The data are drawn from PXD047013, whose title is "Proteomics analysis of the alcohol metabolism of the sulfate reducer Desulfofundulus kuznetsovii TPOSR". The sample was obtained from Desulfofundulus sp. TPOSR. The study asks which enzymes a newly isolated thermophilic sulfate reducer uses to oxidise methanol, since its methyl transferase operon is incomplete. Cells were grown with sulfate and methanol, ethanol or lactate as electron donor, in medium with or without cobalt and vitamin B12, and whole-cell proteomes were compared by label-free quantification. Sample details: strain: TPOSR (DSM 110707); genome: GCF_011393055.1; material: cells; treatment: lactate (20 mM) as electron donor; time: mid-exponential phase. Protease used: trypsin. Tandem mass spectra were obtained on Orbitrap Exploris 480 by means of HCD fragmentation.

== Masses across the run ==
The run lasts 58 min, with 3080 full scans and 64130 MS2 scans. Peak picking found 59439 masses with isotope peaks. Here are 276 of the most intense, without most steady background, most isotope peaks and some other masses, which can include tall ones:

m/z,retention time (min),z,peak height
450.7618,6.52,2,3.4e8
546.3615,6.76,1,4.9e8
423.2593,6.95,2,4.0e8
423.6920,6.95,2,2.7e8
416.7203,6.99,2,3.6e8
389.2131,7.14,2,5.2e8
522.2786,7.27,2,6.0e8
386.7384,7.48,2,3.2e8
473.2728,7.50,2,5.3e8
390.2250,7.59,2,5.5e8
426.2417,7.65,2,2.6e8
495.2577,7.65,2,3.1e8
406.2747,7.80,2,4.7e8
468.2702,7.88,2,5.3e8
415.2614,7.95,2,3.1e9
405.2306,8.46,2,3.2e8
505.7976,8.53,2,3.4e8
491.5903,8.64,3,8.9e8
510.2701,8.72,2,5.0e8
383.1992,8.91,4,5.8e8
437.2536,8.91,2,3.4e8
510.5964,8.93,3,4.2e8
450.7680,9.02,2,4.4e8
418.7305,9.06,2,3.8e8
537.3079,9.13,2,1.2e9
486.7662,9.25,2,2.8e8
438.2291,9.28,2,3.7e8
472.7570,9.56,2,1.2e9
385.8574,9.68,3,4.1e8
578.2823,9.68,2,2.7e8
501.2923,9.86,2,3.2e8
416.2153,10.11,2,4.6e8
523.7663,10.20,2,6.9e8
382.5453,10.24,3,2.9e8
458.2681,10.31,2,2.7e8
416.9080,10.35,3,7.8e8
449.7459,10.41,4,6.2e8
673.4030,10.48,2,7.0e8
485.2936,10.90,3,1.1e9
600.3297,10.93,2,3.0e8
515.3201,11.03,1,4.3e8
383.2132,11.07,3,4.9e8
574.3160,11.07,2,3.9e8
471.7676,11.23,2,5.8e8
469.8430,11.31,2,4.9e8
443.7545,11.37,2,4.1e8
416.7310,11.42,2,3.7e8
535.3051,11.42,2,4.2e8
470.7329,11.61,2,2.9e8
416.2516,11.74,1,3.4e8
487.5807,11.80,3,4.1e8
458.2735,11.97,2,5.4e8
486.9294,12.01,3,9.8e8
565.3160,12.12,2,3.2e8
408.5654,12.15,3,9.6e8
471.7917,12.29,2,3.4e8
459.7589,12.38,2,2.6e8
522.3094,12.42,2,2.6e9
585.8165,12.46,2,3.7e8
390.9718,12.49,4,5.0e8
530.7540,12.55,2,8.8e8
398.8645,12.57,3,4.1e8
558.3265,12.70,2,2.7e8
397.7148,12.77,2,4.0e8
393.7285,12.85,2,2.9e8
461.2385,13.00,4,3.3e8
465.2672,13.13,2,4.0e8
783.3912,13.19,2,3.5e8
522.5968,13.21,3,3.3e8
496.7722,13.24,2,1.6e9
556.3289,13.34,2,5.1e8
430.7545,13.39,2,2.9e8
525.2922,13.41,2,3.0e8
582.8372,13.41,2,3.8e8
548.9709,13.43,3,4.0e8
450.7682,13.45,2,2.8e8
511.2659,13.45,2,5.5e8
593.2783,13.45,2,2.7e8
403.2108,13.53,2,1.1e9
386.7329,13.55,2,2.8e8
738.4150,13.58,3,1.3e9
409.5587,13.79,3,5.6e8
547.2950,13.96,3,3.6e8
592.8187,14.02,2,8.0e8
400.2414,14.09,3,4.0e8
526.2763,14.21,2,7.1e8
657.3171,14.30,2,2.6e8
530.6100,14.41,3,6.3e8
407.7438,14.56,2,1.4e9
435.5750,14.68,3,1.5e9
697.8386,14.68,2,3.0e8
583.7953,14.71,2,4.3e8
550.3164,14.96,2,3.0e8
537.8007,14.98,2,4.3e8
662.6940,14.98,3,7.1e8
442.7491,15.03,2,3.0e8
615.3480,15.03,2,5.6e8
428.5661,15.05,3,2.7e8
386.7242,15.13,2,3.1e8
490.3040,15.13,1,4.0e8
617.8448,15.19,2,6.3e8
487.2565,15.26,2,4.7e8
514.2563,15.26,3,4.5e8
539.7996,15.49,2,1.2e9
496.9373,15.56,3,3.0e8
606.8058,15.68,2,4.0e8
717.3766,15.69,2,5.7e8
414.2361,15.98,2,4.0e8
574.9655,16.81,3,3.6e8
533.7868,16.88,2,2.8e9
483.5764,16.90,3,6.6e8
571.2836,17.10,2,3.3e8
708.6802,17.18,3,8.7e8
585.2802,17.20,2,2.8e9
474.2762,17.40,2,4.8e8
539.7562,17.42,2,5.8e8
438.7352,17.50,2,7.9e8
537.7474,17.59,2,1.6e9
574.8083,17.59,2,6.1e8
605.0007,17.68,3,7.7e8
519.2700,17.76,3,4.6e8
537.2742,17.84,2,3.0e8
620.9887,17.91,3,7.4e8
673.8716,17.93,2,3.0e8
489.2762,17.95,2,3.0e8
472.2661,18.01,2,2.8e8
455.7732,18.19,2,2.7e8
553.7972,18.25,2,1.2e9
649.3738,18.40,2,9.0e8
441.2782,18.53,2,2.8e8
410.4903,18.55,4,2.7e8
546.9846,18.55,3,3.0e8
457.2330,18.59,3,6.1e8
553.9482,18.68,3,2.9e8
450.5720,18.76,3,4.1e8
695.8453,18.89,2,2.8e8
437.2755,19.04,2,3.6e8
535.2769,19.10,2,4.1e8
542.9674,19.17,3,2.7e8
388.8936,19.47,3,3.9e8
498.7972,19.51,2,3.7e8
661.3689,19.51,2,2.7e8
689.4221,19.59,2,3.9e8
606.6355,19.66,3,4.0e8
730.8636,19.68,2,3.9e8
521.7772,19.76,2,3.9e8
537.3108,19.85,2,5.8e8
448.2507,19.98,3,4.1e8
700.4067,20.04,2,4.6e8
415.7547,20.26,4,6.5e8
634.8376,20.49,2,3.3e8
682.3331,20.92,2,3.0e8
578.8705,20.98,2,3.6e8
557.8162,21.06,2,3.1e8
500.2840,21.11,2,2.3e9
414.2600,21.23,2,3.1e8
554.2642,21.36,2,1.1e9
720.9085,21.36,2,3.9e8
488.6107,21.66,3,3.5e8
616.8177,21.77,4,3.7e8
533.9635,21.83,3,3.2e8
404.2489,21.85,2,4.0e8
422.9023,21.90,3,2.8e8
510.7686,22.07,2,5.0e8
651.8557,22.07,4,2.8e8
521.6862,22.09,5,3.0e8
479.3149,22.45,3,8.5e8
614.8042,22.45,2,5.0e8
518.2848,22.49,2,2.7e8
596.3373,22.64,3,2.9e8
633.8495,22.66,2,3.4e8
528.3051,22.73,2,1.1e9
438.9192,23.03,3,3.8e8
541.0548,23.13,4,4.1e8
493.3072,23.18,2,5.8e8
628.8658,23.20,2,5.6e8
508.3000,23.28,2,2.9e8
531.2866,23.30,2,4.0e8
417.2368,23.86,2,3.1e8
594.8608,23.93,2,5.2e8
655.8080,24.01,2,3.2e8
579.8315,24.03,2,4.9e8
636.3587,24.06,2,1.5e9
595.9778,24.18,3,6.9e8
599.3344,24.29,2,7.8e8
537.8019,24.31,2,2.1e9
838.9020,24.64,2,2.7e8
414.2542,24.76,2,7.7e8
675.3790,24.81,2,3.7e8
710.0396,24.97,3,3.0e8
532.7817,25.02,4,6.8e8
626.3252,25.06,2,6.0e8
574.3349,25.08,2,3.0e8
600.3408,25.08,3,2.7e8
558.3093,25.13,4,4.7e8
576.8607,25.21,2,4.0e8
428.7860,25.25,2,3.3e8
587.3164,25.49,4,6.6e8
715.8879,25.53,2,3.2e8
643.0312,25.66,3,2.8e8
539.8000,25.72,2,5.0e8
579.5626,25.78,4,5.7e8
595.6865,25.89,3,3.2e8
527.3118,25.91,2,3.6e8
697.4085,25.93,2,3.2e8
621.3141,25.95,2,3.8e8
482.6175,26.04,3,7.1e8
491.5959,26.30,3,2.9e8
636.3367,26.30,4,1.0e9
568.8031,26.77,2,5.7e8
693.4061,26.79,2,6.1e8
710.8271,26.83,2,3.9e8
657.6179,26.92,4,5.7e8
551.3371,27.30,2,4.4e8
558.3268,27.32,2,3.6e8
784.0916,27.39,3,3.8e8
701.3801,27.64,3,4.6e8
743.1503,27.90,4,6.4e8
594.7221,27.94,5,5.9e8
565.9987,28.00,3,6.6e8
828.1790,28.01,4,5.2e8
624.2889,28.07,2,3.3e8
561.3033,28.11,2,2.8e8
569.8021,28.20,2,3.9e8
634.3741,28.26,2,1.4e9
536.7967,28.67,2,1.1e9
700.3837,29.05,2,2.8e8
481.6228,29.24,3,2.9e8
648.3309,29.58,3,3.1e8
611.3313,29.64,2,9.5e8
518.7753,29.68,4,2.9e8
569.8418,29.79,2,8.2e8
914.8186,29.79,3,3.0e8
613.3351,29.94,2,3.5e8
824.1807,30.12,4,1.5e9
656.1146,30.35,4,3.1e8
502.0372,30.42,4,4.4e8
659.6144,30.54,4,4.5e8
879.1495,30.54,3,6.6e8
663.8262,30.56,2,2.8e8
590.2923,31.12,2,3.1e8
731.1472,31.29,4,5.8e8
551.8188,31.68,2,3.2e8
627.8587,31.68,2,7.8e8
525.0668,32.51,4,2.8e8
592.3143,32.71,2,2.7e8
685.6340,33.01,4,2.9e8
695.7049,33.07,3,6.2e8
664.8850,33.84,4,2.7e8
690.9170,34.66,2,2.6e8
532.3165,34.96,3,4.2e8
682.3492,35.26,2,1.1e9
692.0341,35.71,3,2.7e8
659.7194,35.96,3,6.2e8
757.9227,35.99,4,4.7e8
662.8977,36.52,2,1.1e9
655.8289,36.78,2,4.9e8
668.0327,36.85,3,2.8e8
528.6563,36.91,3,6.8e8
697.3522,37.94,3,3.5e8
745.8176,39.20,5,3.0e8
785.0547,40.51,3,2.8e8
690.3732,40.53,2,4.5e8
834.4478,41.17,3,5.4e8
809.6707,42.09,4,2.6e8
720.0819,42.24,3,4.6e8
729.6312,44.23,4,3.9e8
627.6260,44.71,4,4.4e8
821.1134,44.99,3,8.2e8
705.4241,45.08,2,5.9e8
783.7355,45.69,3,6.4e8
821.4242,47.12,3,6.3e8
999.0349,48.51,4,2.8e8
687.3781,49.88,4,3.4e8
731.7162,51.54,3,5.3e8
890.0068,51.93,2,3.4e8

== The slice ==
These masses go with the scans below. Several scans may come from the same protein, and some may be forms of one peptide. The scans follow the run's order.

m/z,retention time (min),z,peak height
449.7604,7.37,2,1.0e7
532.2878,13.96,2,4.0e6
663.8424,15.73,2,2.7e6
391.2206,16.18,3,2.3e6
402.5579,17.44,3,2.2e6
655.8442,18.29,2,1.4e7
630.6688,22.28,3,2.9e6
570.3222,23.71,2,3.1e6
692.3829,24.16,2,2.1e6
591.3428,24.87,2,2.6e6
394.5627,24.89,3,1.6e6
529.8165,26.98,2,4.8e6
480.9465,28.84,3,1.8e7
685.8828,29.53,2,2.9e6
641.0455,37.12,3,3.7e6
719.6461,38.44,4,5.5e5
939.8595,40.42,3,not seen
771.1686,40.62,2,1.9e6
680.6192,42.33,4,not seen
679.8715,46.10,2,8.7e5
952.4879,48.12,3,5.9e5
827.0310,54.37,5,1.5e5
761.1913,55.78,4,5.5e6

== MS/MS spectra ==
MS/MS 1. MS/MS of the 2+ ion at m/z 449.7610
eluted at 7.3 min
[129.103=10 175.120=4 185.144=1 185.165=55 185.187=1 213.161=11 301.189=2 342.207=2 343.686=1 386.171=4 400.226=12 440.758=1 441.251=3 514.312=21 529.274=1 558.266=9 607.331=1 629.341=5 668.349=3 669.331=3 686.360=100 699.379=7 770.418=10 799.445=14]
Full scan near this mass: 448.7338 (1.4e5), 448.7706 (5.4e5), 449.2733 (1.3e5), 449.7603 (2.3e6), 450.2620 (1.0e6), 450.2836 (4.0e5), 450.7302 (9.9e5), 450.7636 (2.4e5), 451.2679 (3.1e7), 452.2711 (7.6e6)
Peaks accounted for: 129.103: y1-H2O | 185.165: a2 | 213.161: b2 | 301.189: y3 | 343.686: y7++ | 400.226: y8++ | 440.758: parent-H2O++ | 441.251: parent-NH3++ | 514.312: y5 | 629.341: y6 | 668.349: y7-H2O | 669.331: y7-NH3 | 686.360: y7 | 799.445: y8
Ranked matches:
#1 VIGDGRPGK | 99%
Protein: Branched-chain-amino-acid aminotransferase (ilvE, A0A1M6E5K7, Desulfofundulus thermosubterraneus)

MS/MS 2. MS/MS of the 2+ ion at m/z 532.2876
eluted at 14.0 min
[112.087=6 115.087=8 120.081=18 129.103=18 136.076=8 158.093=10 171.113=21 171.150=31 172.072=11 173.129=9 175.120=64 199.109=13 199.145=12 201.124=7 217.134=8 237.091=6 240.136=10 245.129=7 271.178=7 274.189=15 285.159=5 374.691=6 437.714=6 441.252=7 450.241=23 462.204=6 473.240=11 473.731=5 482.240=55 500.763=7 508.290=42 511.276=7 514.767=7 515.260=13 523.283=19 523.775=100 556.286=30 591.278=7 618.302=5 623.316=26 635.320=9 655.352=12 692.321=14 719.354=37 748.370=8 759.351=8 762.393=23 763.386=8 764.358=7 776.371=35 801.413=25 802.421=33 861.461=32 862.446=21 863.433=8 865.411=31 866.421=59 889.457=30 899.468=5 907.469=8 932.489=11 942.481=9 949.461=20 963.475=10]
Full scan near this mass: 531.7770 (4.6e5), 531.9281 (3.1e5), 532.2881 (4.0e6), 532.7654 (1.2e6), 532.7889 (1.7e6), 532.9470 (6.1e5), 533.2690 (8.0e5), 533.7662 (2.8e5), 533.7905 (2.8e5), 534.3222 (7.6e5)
Peaks accounted for: 112.087: imm R-NH3 | 136.076: imm Y | 158.093: y1-NH3 | 172.072: b2 | 175.120: y1 | 271.178: y2-NH3 | 285.159: b3 | 508.290: y4 | 523.283: parent-H2O++ | 523.775: parent-NH3++ | 556.286: b5 | 623.316: y5 | 759.351: b7-NH3 | 762.393: y6-NH3 | 776.371: b7 | 861.461: a8 | 889.457: b8
Ranked matches:
#1 NGLRDGYIR | 99%
Protein: Branched-chain-amino-acid aminotransferase (ilvE, A0A1M6E5K7, Desulfofundulus thermosubterraneus)

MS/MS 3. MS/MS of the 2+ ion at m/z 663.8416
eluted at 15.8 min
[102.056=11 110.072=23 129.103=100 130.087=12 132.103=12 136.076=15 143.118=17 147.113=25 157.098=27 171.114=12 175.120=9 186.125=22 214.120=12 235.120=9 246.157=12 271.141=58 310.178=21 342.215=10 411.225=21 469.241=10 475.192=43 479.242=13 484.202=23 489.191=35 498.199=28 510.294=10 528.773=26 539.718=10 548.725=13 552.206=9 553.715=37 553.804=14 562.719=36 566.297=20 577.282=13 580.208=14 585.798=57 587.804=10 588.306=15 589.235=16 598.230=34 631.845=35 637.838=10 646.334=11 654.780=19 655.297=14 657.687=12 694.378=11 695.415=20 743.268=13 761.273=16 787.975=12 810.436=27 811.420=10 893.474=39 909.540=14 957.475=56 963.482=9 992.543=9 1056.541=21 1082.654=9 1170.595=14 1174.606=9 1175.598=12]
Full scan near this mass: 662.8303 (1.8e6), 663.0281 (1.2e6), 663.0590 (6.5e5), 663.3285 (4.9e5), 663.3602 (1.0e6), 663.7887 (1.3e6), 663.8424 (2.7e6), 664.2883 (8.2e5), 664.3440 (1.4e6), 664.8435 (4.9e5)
Peaks accounted for: 129.103: a2 | 130.087: y1-NH3 | 136.076: imm Y | 147.113: y1 | 157.098: b2 | 186.125: internal GK | 214.120: internal VN | 271.141: b3 | 310.178: y2 | 411.225: y3 | 479.242: y8++ | 510.294: y4 | 528.773: y9++ | 577.282: y10-NH3++ | 585.798: y10++ | 631.845: parent-CH4SO++ | 695.415: y6 | 810.436: y7 | 893.474: y8-CH4SO | 957.475: y8 | 992.543: y9-CH4SO | 1056.541: y9 | 1170.595: y10
Ranked matches:
#1 GVNVM[Oxidation]DGKVTYK | 99%
Protein: Alanine dehydrogenase (SAMN02745219_00489, A0A1M6BS08, Desulfofundulus thermosubterraneus)

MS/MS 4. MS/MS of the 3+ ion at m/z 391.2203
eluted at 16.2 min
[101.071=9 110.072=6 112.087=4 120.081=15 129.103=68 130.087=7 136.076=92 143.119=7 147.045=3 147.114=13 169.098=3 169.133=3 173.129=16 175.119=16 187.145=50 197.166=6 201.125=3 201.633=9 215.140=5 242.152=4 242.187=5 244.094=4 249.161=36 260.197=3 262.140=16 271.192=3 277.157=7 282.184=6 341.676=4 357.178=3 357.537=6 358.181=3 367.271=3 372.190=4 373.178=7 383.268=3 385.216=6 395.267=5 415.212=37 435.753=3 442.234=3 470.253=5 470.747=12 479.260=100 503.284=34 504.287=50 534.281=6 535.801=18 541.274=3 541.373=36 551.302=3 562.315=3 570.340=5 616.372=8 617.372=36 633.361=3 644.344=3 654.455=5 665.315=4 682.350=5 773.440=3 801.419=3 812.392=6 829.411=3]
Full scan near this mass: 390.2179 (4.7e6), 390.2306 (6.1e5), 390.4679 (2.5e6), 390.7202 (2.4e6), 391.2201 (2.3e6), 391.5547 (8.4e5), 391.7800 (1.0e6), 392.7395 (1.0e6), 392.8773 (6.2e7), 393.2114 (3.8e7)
Peaks accounted for: 112.087: imm R-NH3 | 120.081: imm F | 136.076: imm Y | 175.119: y1 | 187.145: a2 | 215.140: b2 | 242.187: internal LK | 341.676: y5++ | 357.537: y8+++ | 385.216: parent-H2O+++ | 415.212: y6++ | 470.747: y7-NH3++ | 479.260: y7++ | 534.281: y4-NH3 | 535.801: y8++ | 551.302: y4 | 665.315: y5-NH3 | 682.350: y5 | 812.392: y6-NH3 | 829.411: y6
Ranked matches:
#1 TLKFMGYRR | 99%
Protein: (2R)-sulfolactate sulfo-lyase subunit beta (SAMN02745219_00775, A0A1M6CVZ7, Desulfofundulus thermosubterraneus)

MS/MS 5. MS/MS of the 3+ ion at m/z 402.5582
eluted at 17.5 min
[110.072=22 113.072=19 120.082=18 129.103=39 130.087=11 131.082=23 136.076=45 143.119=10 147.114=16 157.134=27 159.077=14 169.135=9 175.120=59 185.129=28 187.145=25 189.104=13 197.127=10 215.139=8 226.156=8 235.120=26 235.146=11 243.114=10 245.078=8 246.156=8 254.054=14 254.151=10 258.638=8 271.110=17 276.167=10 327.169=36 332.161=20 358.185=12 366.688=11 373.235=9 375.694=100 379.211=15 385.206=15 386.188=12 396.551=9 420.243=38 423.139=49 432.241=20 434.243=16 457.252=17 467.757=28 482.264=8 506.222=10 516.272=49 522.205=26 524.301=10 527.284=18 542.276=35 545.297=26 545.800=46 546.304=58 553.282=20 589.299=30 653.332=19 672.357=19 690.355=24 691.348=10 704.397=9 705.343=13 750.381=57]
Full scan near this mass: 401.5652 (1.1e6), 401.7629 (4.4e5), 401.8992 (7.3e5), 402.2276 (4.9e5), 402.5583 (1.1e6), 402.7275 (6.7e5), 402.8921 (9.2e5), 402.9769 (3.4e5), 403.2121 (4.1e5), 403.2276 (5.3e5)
Peaks accounted for: 110.072: imm H | 120.082: imm F | 131.082: a2 | 159.077: b2 | 175.120: y1 | 254.151: b3-H2O | 258.638: y4++ | 327.169: y5++ | 375.694: y6++ | 379.211: y3 | 396.551: parent-H2O+++ | 432.241: y7++ | 467.757: y8++ | 516.272: y4 | 524.301: y9++ | 653.332: y5 | 750.381: y6
Ranked matches:
#1 GTIALPHHFGR | 99%
Protein: (2R)-sulfolactate sulfo-lyase subunit beta (SAMN02745219_00775, A0A1M6CVZ7, Desulfofundulus thermosubterraneus)

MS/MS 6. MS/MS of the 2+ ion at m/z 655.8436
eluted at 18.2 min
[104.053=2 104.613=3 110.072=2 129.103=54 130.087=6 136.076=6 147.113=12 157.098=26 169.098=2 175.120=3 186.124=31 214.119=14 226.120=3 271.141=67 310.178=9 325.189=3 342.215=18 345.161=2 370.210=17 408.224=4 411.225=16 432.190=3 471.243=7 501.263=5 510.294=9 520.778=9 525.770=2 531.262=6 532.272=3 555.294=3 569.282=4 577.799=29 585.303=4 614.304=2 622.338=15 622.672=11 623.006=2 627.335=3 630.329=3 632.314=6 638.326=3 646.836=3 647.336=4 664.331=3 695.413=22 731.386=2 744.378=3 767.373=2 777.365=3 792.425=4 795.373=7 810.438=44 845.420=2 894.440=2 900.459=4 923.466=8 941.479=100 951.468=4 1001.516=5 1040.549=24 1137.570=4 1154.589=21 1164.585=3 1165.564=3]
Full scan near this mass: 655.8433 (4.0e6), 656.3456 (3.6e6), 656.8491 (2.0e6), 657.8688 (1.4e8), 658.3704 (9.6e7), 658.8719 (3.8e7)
Compared with scan 3, this peptide measures about 16.00 Da lighter. Recurring here: that scan's b2, b3, y1, y2, y3, y4, y6 and y7. Shifted by that mass, divided by the ion's charge: that scan's y8 to 941.479, y8++ to 471.243, y9 to 1040.549, y9++ to 520.778, y10 to 1154.589.
Peaks accounted for: 104.053: imm M | 129.103: a2 | 130.087: y1-NH3 | 136.076: imm Y | 147.113: y1 | 157.098: b2 | 186.124: internal GK | 214.119: internal VN | 271.141: b3 | 310.178: y2 | 342.215: a4 | 345.161: internal NVM | 370.210: b4 | 411.225: y3 | 432.190: internal MDGK | 471.243: y8++ | 501.263: b10++ | 510.294: y4 | 520.778: y9++ | 569.282: y10-NH3++ | 577.799: y10++ | 627.335: y11++ | 646.836: parent-H2O++ | 647.336: parent-NH3++ | 695.413: y6 | 792.425: y7-H2O | 810.438: y7 | 900.459: b9 | 923.466: y8-H2O | 941.479: y8 | 1001.516: b10 | 1040.549: y9 | 1137.570: y10-NH3 | 1154.589: y10 | 1164.585: b11
Ranked matches:
#1 GVNVMDGKVTYK | 99%
Protein: Alanine dehydrogenase (SAMN02745219_00489, A0A1M6BS08, Desulfofundulus thermosubterraneus)

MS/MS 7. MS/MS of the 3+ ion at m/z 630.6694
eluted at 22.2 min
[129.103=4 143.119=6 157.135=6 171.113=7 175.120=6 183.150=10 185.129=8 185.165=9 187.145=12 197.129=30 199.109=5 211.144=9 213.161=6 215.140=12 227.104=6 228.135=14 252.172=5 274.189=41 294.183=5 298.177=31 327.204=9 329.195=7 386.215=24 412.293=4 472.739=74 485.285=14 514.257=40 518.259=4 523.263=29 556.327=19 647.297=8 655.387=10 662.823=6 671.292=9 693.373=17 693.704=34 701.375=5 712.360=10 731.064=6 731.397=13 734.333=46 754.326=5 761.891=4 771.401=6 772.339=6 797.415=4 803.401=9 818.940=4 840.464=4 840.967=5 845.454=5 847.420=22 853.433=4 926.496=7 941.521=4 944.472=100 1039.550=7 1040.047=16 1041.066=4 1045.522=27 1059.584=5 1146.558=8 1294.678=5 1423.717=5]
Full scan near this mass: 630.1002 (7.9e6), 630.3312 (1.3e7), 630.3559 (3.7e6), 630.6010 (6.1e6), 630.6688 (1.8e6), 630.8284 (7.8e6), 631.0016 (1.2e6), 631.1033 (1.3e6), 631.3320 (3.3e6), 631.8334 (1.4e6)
Peaks accounted for: 157.135: a2 | 175.120: y1 | 185.129: b2 | 701.375: y13++ | 771.401: y15-CH4SO++ | 803.401: y15++ | 845.454: y7 | 941.521: y8-NH3 | 1059.584: y9
Ranked matches:
#1 IAVGM[Oxidation]GADVTIIDKNAER via the M+1 peak | 70%
Protein: Alanine dehydrogenase (SAMN02745219_00489, A0A1M6BS08, Desulfofundulus thermosubterraneus), if the peptide is right

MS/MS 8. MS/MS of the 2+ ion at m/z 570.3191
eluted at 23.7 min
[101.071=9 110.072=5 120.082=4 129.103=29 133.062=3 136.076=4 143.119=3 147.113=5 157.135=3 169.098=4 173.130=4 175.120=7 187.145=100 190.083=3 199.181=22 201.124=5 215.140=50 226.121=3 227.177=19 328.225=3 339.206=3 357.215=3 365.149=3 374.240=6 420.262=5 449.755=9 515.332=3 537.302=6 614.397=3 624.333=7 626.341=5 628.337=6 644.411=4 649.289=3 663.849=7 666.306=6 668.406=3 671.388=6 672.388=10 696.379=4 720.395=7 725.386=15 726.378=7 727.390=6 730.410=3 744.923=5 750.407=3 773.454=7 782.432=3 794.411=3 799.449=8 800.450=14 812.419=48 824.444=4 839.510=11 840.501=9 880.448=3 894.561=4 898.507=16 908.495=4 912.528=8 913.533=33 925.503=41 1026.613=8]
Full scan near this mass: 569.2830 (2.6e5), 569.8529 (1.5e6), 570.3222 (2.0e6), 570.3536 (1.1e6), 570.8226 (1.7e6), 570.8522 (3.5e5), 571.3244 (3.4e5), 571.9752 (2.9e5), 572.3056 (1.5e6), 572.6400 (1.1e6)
Peaks accounted for: 129.103: y1-H2O | 136.076: imm Y | 147.113: y1 | 173.130: internal IS-CO | 187.145: a2 | 199.181: internal LI-CO | 201.124: internal IS | 215.140: b2 | 227.177: internal LI | 328.225: b3 | 357.215: y3-NH3 | 365.149: internal SYN | 374.240: y3 | 537.302: y4 | 624.333: y5 | 725.386: y6 | 794.411: y7-H2O | 812.419: y7 | 880.448: b8 | 925.503: y8
Ranked matches:
#1 TLISTSYNIK | 99%
Protein: Alanine dehydrogenase (SAMN02745219_00489, A0A1M6BS08, Desulfofundulus thermosubterraneus)

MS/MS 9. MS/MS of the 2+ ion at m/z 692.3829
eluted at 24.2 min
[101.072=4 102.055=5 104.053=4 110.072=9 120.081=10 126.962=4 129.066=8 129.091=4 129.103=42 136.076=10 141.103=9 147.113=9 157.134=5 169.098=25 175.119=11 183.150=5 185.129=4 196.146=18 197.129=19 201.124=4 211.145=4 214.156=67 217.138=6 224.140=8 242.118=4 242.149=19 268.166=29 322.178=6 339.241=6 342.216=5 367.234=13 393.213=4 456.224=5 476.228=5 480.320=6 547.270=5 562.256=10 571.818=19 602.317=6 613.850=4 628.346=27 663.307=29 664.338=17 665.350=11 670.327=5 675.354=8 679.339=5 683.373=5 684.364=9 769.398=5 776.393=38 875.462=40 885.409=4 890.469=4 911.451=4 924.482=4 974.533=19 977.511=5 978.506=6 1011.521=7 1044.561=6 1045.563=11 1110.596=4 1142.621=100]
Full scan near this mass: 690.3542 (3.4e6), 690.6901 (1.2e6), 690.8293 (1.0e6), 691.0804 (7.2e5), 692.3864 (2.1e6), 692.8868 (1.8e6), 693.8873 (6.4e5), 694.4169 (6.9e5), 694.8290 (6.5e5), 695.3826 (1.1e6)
Peaks accounted for: 101.072: a1 | 102.055: imm E | 141.103: internal PA-CO | 169.098: internal PA | 175.119: y1 | 183.150: internal IP-CO | 211.145: internal IP | 214.156: a2 | 224.140: b2-H2O | 242.149: b2 | 268.166: internal PAV | 322.178: b3-NH3 | 367.234: internal PAVV | 393.213: b4-NH3 | 480.320: internal PAVVL | 562.256: y5 | 571.818: y11++ | 628.346: y12++ | 663.307: y6 | 683.373: parent-H2O++ | 776.393: y7 | 875.462: y8 | 974.533: y9 | 1045.563: y10 | 1142.621: y11
Ranked matches:
#1 QIPAVVLTSNGER | 99%
Protein: MoxR-like ATPase (SAMN02745219_02810, A0A1M6K7R0, Desulfofundulus thermosubterraneus)

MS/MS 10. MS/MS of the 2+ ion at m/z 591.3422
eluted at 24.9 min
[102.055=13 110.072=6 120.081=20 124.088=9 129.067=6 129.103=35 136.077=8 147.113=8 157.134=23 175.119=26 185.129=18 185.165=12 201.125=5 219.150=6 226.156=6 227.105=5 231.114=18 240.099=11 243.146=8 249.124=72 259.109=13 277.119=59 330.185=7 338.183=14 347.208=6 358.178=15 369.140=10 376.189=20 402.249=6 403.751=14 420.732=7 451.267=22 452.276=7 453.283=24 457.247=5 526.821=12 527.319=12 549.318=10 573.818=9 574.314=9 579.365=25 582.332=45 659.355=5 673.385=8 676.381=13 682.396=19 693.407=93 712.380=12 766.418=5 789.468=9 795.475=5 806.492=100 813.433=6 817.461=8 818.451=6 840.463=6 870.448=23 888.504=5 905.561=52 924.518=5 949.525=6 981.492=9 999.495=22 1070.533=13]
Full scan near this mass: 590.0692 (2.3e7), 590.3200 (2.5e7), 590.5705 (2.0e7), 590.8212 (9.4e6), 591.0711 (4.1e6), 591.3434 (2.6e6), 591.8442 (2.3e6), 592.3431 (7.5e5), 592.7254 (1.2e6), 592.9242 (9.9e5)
Peaks accounted for: 102.055: a1 | 120.081: imm F | 136.077: imm Y | 175.119: y1 | 243.146: internal NK | 249.124: a2 | 259.109: b2-H2O | 277.119: b2 | 338.183: y2 | 347.208: y5++ | 358.178: b3-H2O | 376.189: b3 | 403.751: y6++ | 451.267: y3 | 453.283: y7++ | 526.821: y8++ | 527.319: y8++ iso1 | 579.365: y4 | 582.332: parent-H2O++ | 676.381: y5-NH3 | 693.407: y5 | 789.468: y6-NH3 | 806.492: y6 | 905.561: y7
Ranked matches:
#1 EFVINKLYR | 99%
Protein: (2R)-sulfolactate sulfo-lyase subunit beta (SAMN02745219_00775, A0A1M6CVZ7, Desulfofundulus thermosubterraneus)

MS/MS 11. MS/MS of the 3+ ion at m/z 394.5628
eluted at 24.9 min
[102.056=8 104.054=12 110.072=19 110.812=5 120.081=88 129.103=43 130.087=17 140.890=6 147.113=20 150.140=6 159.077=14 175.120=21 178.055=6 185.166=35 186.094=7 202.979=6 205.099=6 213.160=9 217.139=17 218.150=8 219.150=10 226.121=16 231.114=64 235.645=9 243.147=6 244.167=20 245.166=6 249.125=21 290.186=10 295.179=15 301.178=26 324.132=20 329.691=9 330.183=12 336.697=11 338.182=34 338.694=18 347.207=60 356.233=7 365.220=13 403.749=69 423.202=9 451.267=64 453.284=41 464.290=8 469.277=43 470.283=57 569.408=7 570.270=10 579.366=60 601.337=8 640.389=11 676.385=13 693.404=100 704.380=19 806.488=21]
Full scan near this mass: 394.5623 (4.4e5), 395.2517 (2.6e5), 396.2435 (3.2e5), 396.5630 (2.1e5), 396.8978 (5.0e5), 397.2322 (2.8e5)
The same neutral mass as scan 10, in a different charge state and at about the same time. The peaks in common include scan 10's y2, y3, y4, y5, y5++, y6, y6++ and y7++.
Peaks accounted for: 102.056: a1 | 120.081: imm F | 175.120: y1 | 185.166: internal VI-CO | 213.160: internal VI | 243.147: internal NK | 249.125: a2 | 290.186: y4++ | 338.182: y2 | 338.694: y5-NH3++ | 347.207: y5++ | 356.233: internal INK | 403.749: y6++ | 451.267: y3 | 453.284: y7++ | 579.366: y4 | 676.385: y5-NH3 | 693.404: y5 | 806.488: y6
Ranked matches:
#1 EFVINKLYR | 99%
Protein: (2R)-sulfolactate sulfo-lyase subunit beta (SAMN02745219_00775, A0A1M6CVZ7, Desulfofundulus thermosubterraneus)

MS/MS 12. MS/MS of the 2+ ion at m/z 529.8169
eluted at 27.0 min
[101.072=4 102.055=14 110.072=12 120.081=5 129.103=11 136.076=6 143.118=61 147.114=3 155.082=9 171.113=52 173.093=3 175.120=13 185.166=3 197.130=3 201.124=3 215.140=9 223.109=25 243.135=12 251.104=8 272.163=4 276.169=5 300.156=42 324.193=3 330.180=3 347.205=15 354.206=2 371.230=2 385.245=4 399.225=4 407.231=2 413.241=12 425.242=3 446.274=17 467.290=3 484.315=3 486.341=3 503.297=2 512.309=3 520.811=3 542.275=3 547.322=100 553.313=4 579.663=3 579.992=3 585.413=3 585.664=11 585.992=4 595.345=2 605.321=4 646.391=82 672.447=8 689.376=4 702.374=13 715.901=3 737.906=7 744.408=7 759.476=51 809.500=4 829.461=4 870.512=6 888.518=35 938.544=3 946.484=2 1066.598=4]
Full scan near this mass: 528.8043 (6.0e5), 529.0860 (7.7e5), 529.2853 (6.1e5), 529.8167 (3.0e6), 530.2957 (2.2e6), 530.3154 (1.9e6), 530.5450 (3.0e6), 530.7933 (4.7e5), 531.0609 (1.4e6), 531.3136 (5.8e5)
Peaks accounted for: 102.055: imm E | 143.118: a2 | 155.082: internal AT-H2O | 171.113: b2 | 173.093: internal AT | 175.120: y1 | 201.124: internal VT | 215.140: internal LE-CO | 243.135: internal LE | 272.163: a3 | 276.169: y2 | 300.156: b3 | 330.180: y3-NH3 | 347.205: y3 | 371.230: internal VTVA | 385.245: a4 | 413.241: b4 | 446.274: y4 | 484.315: a5 | 512.309: b5 | 520.811: parent-H2O++ | 547.322: y5 | 595.345: b6-H2O | 646.391: y6 | 759.476: y7 | 870.512: y8-H2O | 888.518: y8
Ranked matches:
#1 GLELVTVATR | 99%
Protein: Branched-chain-amino-acid aminotransferase (ilvE, A0A1M6E5K7, Desulfofundulus thermosubterraneus)

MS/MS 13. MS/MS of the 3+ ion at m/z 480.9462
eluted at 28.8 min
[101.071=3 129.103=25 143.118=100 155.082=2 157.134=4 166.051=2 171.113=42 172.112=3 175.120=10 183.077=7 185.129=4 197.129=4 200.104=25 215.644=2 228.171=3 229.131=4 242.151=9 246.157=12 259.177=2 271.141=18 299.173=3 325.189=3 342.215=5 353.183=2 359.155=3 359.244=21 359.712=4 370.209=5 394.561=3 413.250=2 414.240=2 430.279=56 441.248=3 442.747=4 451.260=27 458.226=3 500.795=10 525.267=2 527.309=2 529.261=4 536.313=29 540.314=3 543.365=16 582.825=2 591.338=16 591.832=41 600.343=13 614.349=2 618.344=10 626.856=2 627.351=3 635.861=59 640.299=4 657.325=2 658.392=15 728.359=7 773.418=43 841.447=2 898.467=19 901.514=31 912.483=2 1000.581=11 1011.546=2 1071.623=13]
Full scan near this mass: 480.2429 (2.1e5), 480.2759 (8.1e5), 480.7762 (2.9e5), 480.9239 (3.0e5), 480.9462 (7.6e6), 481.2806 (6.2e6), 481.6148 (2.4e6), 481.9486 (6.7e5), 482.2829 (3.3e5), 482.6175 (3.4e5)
Peaks accounted for: 101.071: imm Q | 143.118: a2 | 157.134: internal LA-CO | 171.113: b2 | 175.120: y1 | 185.129: internal LA | 200.104: internal AQ | 215.644: y4++ | 228.171: internal VK | 229.131: y2-NH3 | 242.151: b3 | 246.157: y2 | 271.141: internal AQA | 299.173: internal QAV | 342.215: y3-NH3 | 353.183: b4-NH3 | 359.155: internal KDD | 359.244: y3 | 370.209: b4 | 413.250: y4-NH3 | 430.279: y4 | 441.248: b5 | 442.747: y8-NH3++ | 451.260: y8++ | 458.226: internal VKDD | 500.795: y9++ | 527.309: y10-H2O++ | 536.313: y10++ | 540.314: b6 | 543.365: y5 | 591.338: y11-H2O++ | 591.832: y11-NH3++ | 600.343: y11++ | 626.856: y12-H2O++ | 627.351: y12-NH3++ | 635.861: y12++ | 658.392: y6 | 773.418: y7 | 898.467: b9 | 901.514: y8 | 1000.581: y9 | 1011.546: b10 | 1071.623: y10
Ranked matches:
#1 GLAQAVKDDIALAR | 99%
Protein: Alanine dehydrogenase (SAMN02745219_00489, A0A1M6BS08, Desulfofundulus thermosubterraneus)

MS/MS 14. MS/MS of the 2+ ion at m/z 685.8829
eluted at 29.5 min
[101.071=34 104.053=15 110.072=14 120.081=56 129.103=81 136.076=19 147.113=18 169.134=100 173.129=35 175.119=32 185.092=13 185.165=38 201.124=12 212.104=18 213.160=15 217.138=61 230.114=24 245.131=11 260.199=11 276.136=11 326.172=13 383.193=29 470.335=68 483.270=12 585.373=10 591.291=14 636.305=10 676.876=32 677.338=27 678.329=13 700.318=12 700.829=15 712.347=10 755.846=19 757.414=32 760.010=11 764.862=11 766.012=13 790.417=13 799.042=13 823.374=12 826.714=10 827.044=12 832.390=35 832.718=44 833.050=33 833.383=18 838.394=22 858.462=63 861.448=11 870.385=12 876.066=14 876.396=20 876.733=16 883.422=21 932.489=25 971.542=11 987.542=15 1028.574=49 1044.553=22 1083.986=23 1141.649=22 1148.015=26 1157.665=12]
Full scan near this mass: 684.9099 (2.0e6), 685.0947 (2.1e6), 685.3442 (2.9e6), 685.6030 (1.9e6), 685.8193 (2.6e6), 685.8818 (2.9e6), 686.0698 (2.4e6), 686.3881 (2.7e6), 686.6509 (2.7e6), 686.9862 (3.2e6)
Peaks accounted for: 101.071: a1 | 129.103: y1-H2O | 147.113: y1 | 212.104: b2-H2O | 230.114: b2 | 260.199: y2 | 326.172: b3-NH3 | 383.193: b4-NH3 | 470.335: y4 | 676.876: parent-H2O++ | 757.414: y7 | 858.462: y8 | 883.422: b9-H2O | 971.542: y9 | 1028.574: y10 | 1141.649: y11
Ranked matches:
#1 QTLGLTGDDPLIK | 99%
Protein: Probable GTP-binding protein EngB (engB, A0A1M6FKR1, Desulfofundulus thermosubterraneus)

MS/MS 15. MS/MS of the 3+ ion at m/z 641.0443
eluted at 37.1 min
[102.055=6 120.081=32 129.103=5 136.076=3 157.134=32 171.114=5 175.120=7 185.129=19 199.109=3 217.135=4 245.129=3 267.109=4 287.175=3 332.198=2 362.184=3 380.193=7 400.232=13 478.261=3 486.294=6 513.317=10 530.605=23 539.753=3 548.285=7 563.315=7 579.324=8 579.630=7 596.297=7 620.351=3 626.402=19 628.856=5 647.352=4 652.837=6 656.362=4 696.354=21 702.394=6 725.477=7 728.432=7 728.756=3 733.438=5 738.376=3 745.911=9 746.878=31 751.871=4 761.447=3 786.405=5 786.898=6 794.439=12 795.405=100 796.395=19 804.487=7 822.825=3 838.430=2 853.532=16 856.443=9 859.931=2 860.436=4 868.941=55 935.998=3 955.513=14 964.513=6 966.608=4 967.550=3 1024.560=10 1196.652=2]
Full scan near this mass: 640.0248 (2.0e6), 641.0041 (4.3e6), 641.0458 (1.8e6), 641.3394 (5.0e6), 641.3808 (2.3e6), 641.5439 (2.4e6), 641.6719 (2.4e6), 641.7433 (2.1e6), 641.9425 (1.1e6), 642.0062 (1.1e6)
Peaks accounted for: 102.055: a1 | 175.120: y1 | 400.232: y4 | 478.261: b9++ | 513.317: y5 | 563.315: b11++ | 626.402: y6 | 725.477: y7 | 761.447: b15++ | 838.430: b8-H2O | 853.532: y9 | 856.443: b8 | 955.513: b9 | 966.608: y10 | 1196.652: b12
Ranked matches:
#1 EAVKEADLVIGAVLIPGAR | 99%
Protein: Alanine dehydrogenase (SAMN02745219_00489, A0A1M6BS08, Desulfofundulus thermosubterraneus)

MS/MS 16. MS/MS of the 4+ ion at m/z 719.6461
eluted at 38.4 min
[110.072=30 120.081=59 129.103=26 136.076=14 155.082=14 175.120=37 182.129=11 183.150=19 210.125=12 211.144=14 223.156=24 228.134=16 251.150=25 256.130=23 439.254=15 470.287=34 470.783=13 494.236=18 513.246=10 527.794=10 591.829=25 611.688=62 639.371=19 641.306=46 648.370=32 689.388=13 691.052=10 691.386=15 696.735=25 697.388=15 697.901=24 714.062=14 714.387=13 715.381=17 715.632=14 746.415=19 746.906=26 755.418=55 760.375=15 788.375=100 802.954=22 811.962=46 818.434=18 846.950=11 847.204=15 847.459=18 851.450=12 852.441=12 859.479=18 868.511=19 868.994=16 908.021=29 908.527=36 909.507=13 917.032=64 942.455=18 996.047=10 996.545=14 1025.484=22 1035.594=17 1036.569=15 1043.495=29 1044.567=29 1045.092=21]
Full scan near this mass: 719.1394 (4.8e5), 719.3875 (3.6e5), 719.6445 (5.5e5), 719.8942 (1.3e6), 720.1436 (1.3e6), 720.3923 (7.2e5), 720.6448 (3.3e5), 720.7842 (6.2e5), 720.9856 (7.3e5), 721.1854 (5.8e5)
Peaks accounted for: 110.072: imm H | 120.081: imm F | 155.082: internal PG | 175.120: y1 | 183.150: internal PL-CO | 211.144: internal PL | 223.156: a2 | 228.134: internal IN | 251.150: b2 | 256.130: internal PGT | 439.254: internal PLLD | 470.287: y8++ | 494.236: b4 | 513.246: b9-H2O++ | 527.794: y9++ | 611.688: y16+++ | 639.371: y11-H2O++ | 641.306: b5 | 696.735: y19+++ | 715.381: parent-NH3++++ | 715.632: parent-NH3++++ iso1 | 746.415: y13-H2O++ | 746.906: y13-NH3++ | 760.375: a6 | 788.375: b6 | 811.962: y14++ | 847.459: b15++ | 868.511: y15++ | 908.527: y16-NH3++ | 917.032: y16++ | 942.455: b8 | 1025.484: b9-H2O | 1035.594: y19-H2O++ | 1036.569: y9-H2O | 1043.495: b9
Ranked matches:
#1 HINEFFPGTPLLDVLKDGRPQLGRR | 90%
Protein: Transcriptional regulator containing PAS, AAA-type ATPase, and DNA-binding Fis domains (SAMN02745219_03001, A0A1M6KYL2, Desulfofundulus thermosubterraneus)

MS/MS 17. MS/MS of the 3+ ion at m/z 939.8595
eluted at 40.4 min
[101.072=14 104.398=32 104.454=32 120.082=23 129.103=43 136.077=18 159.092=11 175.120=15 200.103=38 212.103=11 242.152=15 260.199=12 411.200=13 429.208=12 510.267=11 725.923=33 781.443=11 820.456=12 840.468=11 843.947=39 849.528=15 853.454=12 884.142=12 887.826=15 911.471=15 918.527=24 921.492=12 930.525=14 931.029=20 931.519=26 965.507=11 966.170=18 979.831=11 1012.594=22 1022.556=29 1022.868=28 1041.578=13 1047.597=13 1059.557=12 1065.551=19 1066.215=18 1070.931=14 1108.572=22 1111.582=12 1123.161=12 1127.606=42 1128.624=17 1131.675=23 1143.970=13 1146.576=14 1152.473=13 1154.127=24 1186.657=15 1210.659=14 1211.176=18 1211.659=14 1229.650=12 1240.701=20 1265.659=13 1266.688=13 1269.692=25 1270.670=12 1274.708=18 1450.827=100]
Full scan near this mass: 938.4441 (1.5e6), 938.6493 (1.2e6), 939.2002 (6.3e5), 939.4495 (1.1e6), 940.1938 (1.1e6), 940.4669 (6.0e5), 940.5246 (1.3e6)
Peaks accounted for: 101.072: imm Q | 129.103: a2 | 136.077: imm Y | 159.092: imm W | 260.199: y2 | 843.947: y14++ | 887.826: y22+++ | 1131.675: b10 | 1154.127: y19++ | 1186.657: b21++ | 1210.659: y20++ | 1265.659: y21-H2O++ | 1270.670: b22-H2O++ | 1274.708: y21++
Ranked matches:
#1 GVIQIVDLRHPPTAQDVQLYQWLK | 90%
Protein: Probable GTP-binding protein EngB (engB, A0A1M6FKR1, Desulfofundulus thermosubterraneus)

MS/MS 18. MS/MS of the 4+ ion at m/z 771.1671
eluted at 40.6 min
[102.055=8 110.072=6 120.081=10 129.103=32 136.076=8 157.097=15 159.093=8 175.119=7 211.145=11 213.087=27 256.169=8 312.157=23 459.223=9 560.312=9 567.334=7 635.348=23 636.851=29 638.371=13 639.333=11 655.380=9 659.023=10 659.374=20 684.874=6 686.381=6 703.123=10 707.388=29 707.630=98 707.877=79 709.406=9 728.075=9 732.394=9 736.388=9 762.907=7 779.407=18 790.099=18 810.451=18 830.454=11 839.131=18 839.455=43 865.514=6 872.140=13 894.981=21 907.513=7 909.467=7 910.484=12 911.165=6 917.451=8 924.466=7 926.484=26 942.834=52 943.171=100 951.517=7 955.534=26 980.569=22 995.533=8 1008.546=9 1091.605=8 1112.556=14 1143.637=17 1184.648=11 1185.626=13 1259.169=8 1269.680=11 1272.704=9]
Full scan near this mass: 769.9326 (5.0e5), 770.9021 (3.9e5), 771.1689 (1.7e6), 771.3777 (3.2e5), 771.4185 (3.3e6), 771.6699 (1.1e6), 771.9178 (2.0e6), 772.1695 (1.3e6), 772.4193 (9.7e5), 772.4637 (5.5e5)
Peaks accounted for: -
Ranked matches: none found

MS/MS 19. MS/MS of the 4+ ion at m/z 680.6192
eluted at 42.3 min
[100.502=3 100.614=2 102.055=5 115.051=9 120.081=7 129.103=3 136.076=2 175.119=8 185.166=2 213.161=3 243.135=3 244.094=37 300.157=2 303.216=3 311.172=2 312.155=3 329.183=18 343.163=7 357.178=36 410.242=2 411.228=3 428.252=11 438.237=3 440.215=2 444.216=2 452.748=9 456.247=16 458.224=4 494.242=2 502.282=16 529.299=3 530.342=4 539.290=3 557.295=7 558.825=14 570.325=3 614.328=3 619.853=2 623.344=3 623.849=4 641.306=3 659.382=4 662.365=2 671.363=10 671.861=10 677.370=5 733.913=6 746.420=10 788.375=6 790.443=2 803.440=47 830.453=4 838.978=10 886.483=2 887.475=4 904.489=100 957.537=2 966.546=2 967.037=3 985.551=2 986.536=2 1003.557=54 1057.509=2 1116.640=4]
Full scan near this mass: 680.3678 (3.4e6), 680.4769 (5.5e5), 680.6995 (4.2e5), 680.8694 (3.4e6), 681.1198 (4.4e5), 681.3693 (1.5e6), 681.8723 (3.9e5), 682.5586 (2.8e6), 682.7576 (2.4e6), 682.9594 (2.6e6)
Against scan 16, this peptide measures about 156.11 Da lighter. Shared peaks include scan 16's b4, b5, b6 and y1. Shifted by that mass, divided by the ion's charge: that scan's y14++ to 733.913 (y13++ here), y16++ to 838.978 (y15++ here).
Peaks accounted for: 102.055: imm E | 120.081: imm F | 175.119: y1 | 312.155: b5-H2O++ | 456.247: y4-NH3 | 494.242: b4 | 570.325: y5 | 619.853: y11++ | 641.306: b5 | 677.370: y12++ | 733.913: y13++ | 788.375: b6 | 838.978: y15++ | 957.537: y18-H2O++ | 966.546: y18++
Ranked matches:
#1 HINEFFPGTPLLDVLKDGRPQLGR | 50%
Protein: Transcriptional regulator containing PAS, AAA-type ATPase, and DNA-binding Fis domains (SAMN02745219_03001, A0A1M6KYL2, Desulfofundulus thermosubterraneus), if the peptide is right

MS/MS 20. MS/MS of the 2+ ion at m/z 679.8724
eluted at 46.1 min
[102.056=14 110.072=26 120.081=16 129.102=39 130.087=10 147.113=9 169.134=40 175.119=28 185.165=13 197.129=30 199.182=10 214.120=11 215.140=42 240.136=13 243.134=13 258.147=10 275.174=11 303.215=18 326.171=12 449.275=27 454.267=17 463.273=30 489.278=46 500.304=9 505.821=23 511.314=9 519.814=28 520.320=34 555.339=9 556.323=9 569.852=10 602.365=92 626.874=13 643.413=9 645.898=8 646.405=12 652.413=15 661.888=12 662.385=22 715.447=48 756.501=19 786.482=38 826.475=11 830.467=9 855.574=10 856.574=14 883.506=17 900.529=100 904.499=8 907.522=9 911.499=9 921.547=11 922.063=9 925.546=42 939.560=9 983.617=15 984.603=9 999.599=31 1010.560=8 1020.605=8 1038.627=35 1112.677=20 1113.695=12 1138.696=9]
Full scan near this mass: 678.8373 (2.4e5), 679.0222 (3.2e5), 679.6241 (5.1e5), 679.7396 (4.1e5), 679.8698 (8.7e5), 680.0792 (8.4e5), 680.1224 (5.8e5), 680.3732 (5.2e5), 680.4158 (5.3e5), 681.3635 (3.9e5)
Peaks accounted for: -
Ranked matches: unknown

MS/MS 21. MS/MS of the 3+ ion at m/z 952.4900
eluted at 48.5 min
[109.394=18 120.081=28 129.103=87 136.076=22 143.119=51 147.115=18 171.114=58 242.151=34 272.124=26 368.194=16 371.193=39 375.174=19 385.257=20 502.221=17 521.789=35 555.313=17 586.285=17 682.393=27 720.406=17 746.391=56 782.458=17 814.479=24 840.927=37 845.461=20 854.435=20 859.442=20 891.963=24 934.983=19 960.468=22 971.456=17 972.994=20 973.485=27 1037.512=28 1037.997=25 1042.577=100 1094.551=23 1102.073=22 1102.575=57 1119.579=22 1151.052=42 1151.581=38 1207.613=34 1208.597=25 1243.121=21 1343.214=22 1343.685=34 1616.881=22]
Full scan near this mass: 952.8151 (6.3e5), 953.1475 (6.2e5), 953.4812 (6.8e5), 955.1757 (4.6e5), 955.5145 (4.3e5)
Peaks accounted for: -
Ranked matches: unidentified

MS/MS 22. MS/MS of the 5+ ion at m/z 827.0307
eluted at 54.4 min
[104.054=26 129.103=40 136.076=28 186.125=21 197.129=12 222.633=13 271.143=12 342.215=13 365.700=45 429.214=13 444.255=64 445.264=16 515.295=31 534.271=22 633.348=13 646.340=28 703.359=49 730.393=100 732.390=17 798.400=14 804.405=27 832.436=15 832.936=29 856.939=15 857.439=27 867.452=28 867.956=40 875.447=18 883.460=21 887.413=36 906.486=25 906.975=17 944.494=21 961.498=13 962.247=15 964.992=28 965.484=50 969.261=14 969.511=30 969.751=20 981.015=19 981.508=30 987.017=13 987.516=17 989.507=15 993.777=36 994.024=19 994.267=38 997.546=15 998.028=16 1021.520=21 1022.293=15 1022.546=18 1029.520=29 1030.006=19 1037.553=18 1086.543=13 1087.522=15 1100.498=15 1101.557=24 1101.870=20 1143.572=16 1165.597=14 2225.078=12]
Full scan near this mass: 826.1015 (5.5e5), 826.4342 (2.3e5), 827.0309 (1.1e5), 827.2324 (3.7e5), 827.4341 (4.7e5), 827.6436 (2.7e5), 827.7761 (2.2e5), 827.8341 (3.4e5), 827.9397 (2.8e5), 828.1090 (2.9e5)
Peaks accounted for: -
Ranked matches: no confident match

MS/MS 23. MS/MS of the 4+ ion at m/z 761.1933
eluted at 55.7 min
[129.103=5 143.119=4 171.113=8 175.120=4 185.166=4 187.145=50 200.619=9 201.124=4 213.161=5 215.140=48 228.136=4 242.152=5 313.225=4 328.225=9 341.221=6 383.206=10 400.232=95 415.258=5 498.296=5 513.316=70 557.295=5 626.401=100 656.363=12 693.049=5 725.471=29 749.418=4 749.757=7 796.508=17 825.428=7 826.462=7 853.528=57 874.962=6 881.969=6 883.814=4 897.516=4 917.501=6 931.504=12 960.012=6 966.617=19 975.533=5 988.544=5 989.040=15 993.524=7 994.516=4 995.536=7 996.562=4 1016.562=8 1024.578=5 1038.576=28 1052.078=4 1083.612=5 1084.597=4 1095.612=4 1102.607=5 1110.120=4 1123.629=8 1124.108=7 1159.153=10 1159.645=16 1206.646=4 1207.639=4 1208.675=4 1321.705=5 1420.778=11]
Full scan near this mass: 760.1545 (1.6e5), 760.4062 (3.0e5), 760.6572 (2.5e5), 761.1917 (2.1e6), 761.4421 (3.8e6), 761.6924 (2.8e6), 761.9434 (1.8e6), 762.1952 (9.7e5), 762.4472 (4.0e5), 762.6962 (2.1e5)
Relative to scan 15, the neutral mass is about 1120.63 Da heavier. Recurring here: that scan's y1, y4, y5, y6, y7, y9 and y10. Moved by the same mass, divided by the ion's charge: that scan's b9++ to 1038.576 (b19++ here), b11++ to 1123.629 (b21++ here).
Peaks accounted for: 143.119: internal AV-CO | 171.113: internal AV | 175.120: y1 | 185.166: internal LV-CO | 187.145: a2 | 200.619: y4++ | 201.124: internal IS | 213.161: internal LV | 215.140: b2 | 228.136: internal NI | 242.152: internal IGA | 328.225: b3 | 341.221: internal VIGA | 383.206: y4-NH3 | 400.232: y4 | 415.258: b4 | 498.296: b5-H2O | 513.316: y5 | 626.401: y6 | 725.471: y7 | 749.418: b21+++ | 749.757: b21+++ iso1 | 796.508: y8 | 853.528: y9 | 966.617: y10 | 989.040: b18++ | 993.524: b9 | 1038.576: b19++ | 1123.629: b21++ | 1208.675: b23++ | 1321.705: b12 | 1420.778: b13
Ranked matches:
#1 TLISTSYNIKEAVKEADLVIGAVLIPGAR | 99%
Protein: Alanine dehydrogenase (SAMN02745219_00489, A0A1M6BS08, Desulfofundulus thermosubterraneus)

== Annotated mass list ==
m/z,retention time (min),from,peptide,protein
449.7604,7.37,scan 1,VIGDGRPGK,ilvE
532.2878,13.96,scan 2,NGLRDGYIR,ilvE
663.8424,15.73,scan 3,GVNVM[Oxidation]DGKVTYK,Alanine dehydrogenase (A0A1M6BS08)
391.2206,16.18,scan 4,TLKFMGYRR,(2R)-sulfolactate sulfo-lyase subunit beta (A0A1M6CVZ7)
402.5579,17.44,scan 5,GTIALPHHFGR,(2R)-sulfolactate sulfo-lyase subunit beta (A0A1M6CVZ7)
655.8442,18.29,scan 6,GVNVMDGKVTYK,Alanine dehydrogenase (A0A1M6BS08)
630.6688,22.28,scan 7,IAVGM[Oxidation]GADVTIIDKNAER via the M+1 peak (uncertain),"Alanine dehydrogenase (A0A1M6BS08), if the peptide is right"
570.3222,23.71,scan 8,TLISTSYNIK,Alanine dehydrogenase (A0A1M6BS08)
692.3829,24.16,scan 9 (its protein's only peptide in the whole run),QIPAVVLTSNGER,MoxR-like ATPase (A0A1M6K7R0) (rests on one peptide)
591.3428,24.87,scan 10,EFVINKLYR,(2R)-sulfolactate sulfo-lyase subunit beta (A0A1M6CVZ7)
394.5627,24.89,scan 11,EFVINKLYR,(2R)-sulfolactate sulfo-lyase subunit beta (A0A1M6CVZ7)
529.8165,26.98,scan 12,GLELVTVATR,ilvE
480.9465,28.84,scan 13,GLAQAVKDDIALAR,Alanine dehydrogenase (A0A1M6BS08)
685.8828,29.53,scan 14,QTLGLTGDDPLIK,engB
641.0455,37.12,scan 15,EAVKEADLVIGAVLIPGAR,Alanine dehydrogenase (A0A1M6BS08)
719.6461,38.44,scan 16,HINEFFPGTPLLDVLKDGRPQLGRR,"Transcriptional regulator containing PAS, AAA-type ATPase, and DNA-binding Fis domains (A0A1M6KYL2)"
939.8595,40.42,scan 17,GVIQIVDLRHPPTAQDVQLYQWLK,engB
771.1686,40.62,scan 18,unknown,-
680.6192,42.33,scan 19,HINEFFPGTPLLDVLKDGRPQLGR (uncertain),"Transcriptional regulator containing PAS, AAA-type ATPase, and DNA-binding Fis domains (A0A1M6KYL2), if the peptide is right"
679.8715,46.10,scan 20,unknown,-
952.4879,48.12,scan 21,unknown,-
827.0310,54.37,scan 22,unknown,-
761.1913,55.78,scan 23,TLISTSYNIKEAVKEADLVIGAVLIPGAR,Alanine dehydrogenase (A0A1M6BS08)

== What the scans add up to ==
- Scans 1, 2 and 12: 3 peptides of Branched-chain-amino-acid aminotransferase (ilvE, A0A1M6E5K7, Desulfofundulus thermosubterraneus). These scans cover residues 82-90, 130-139 and 262-270 of its 302 residues.
- Scans 3, 6, 8, 13, 15 and 23: 5 peptides of Alanine dehydrogenase (SAMN02745219_00489, A0A1M6BS08, Desulfofundulus thermosubterraneus). These scans cover residues 217-245 and 329-354 of its 381 residues. Scan 7 may belong here too.
- Scans 4, 5, 10 and 11: 3 peptides of (2R)-sulfolactate sulfo-lyase subunit beta (SAMN02745219_00775, A0A1M6CVZ7, Desulfofundulus thermosubterraneus). These scans cover residues 2-10, 43-53 and 377-385 of its 387 residues.
- Scans 14 and 17: 2 peptides of Probable GTP-binding protein EngB (engB, A0A1M6FKR1, Desulfofundulus thermosubterraneus). These scans cover residues 108-131 and 161-173 of its 194 residues.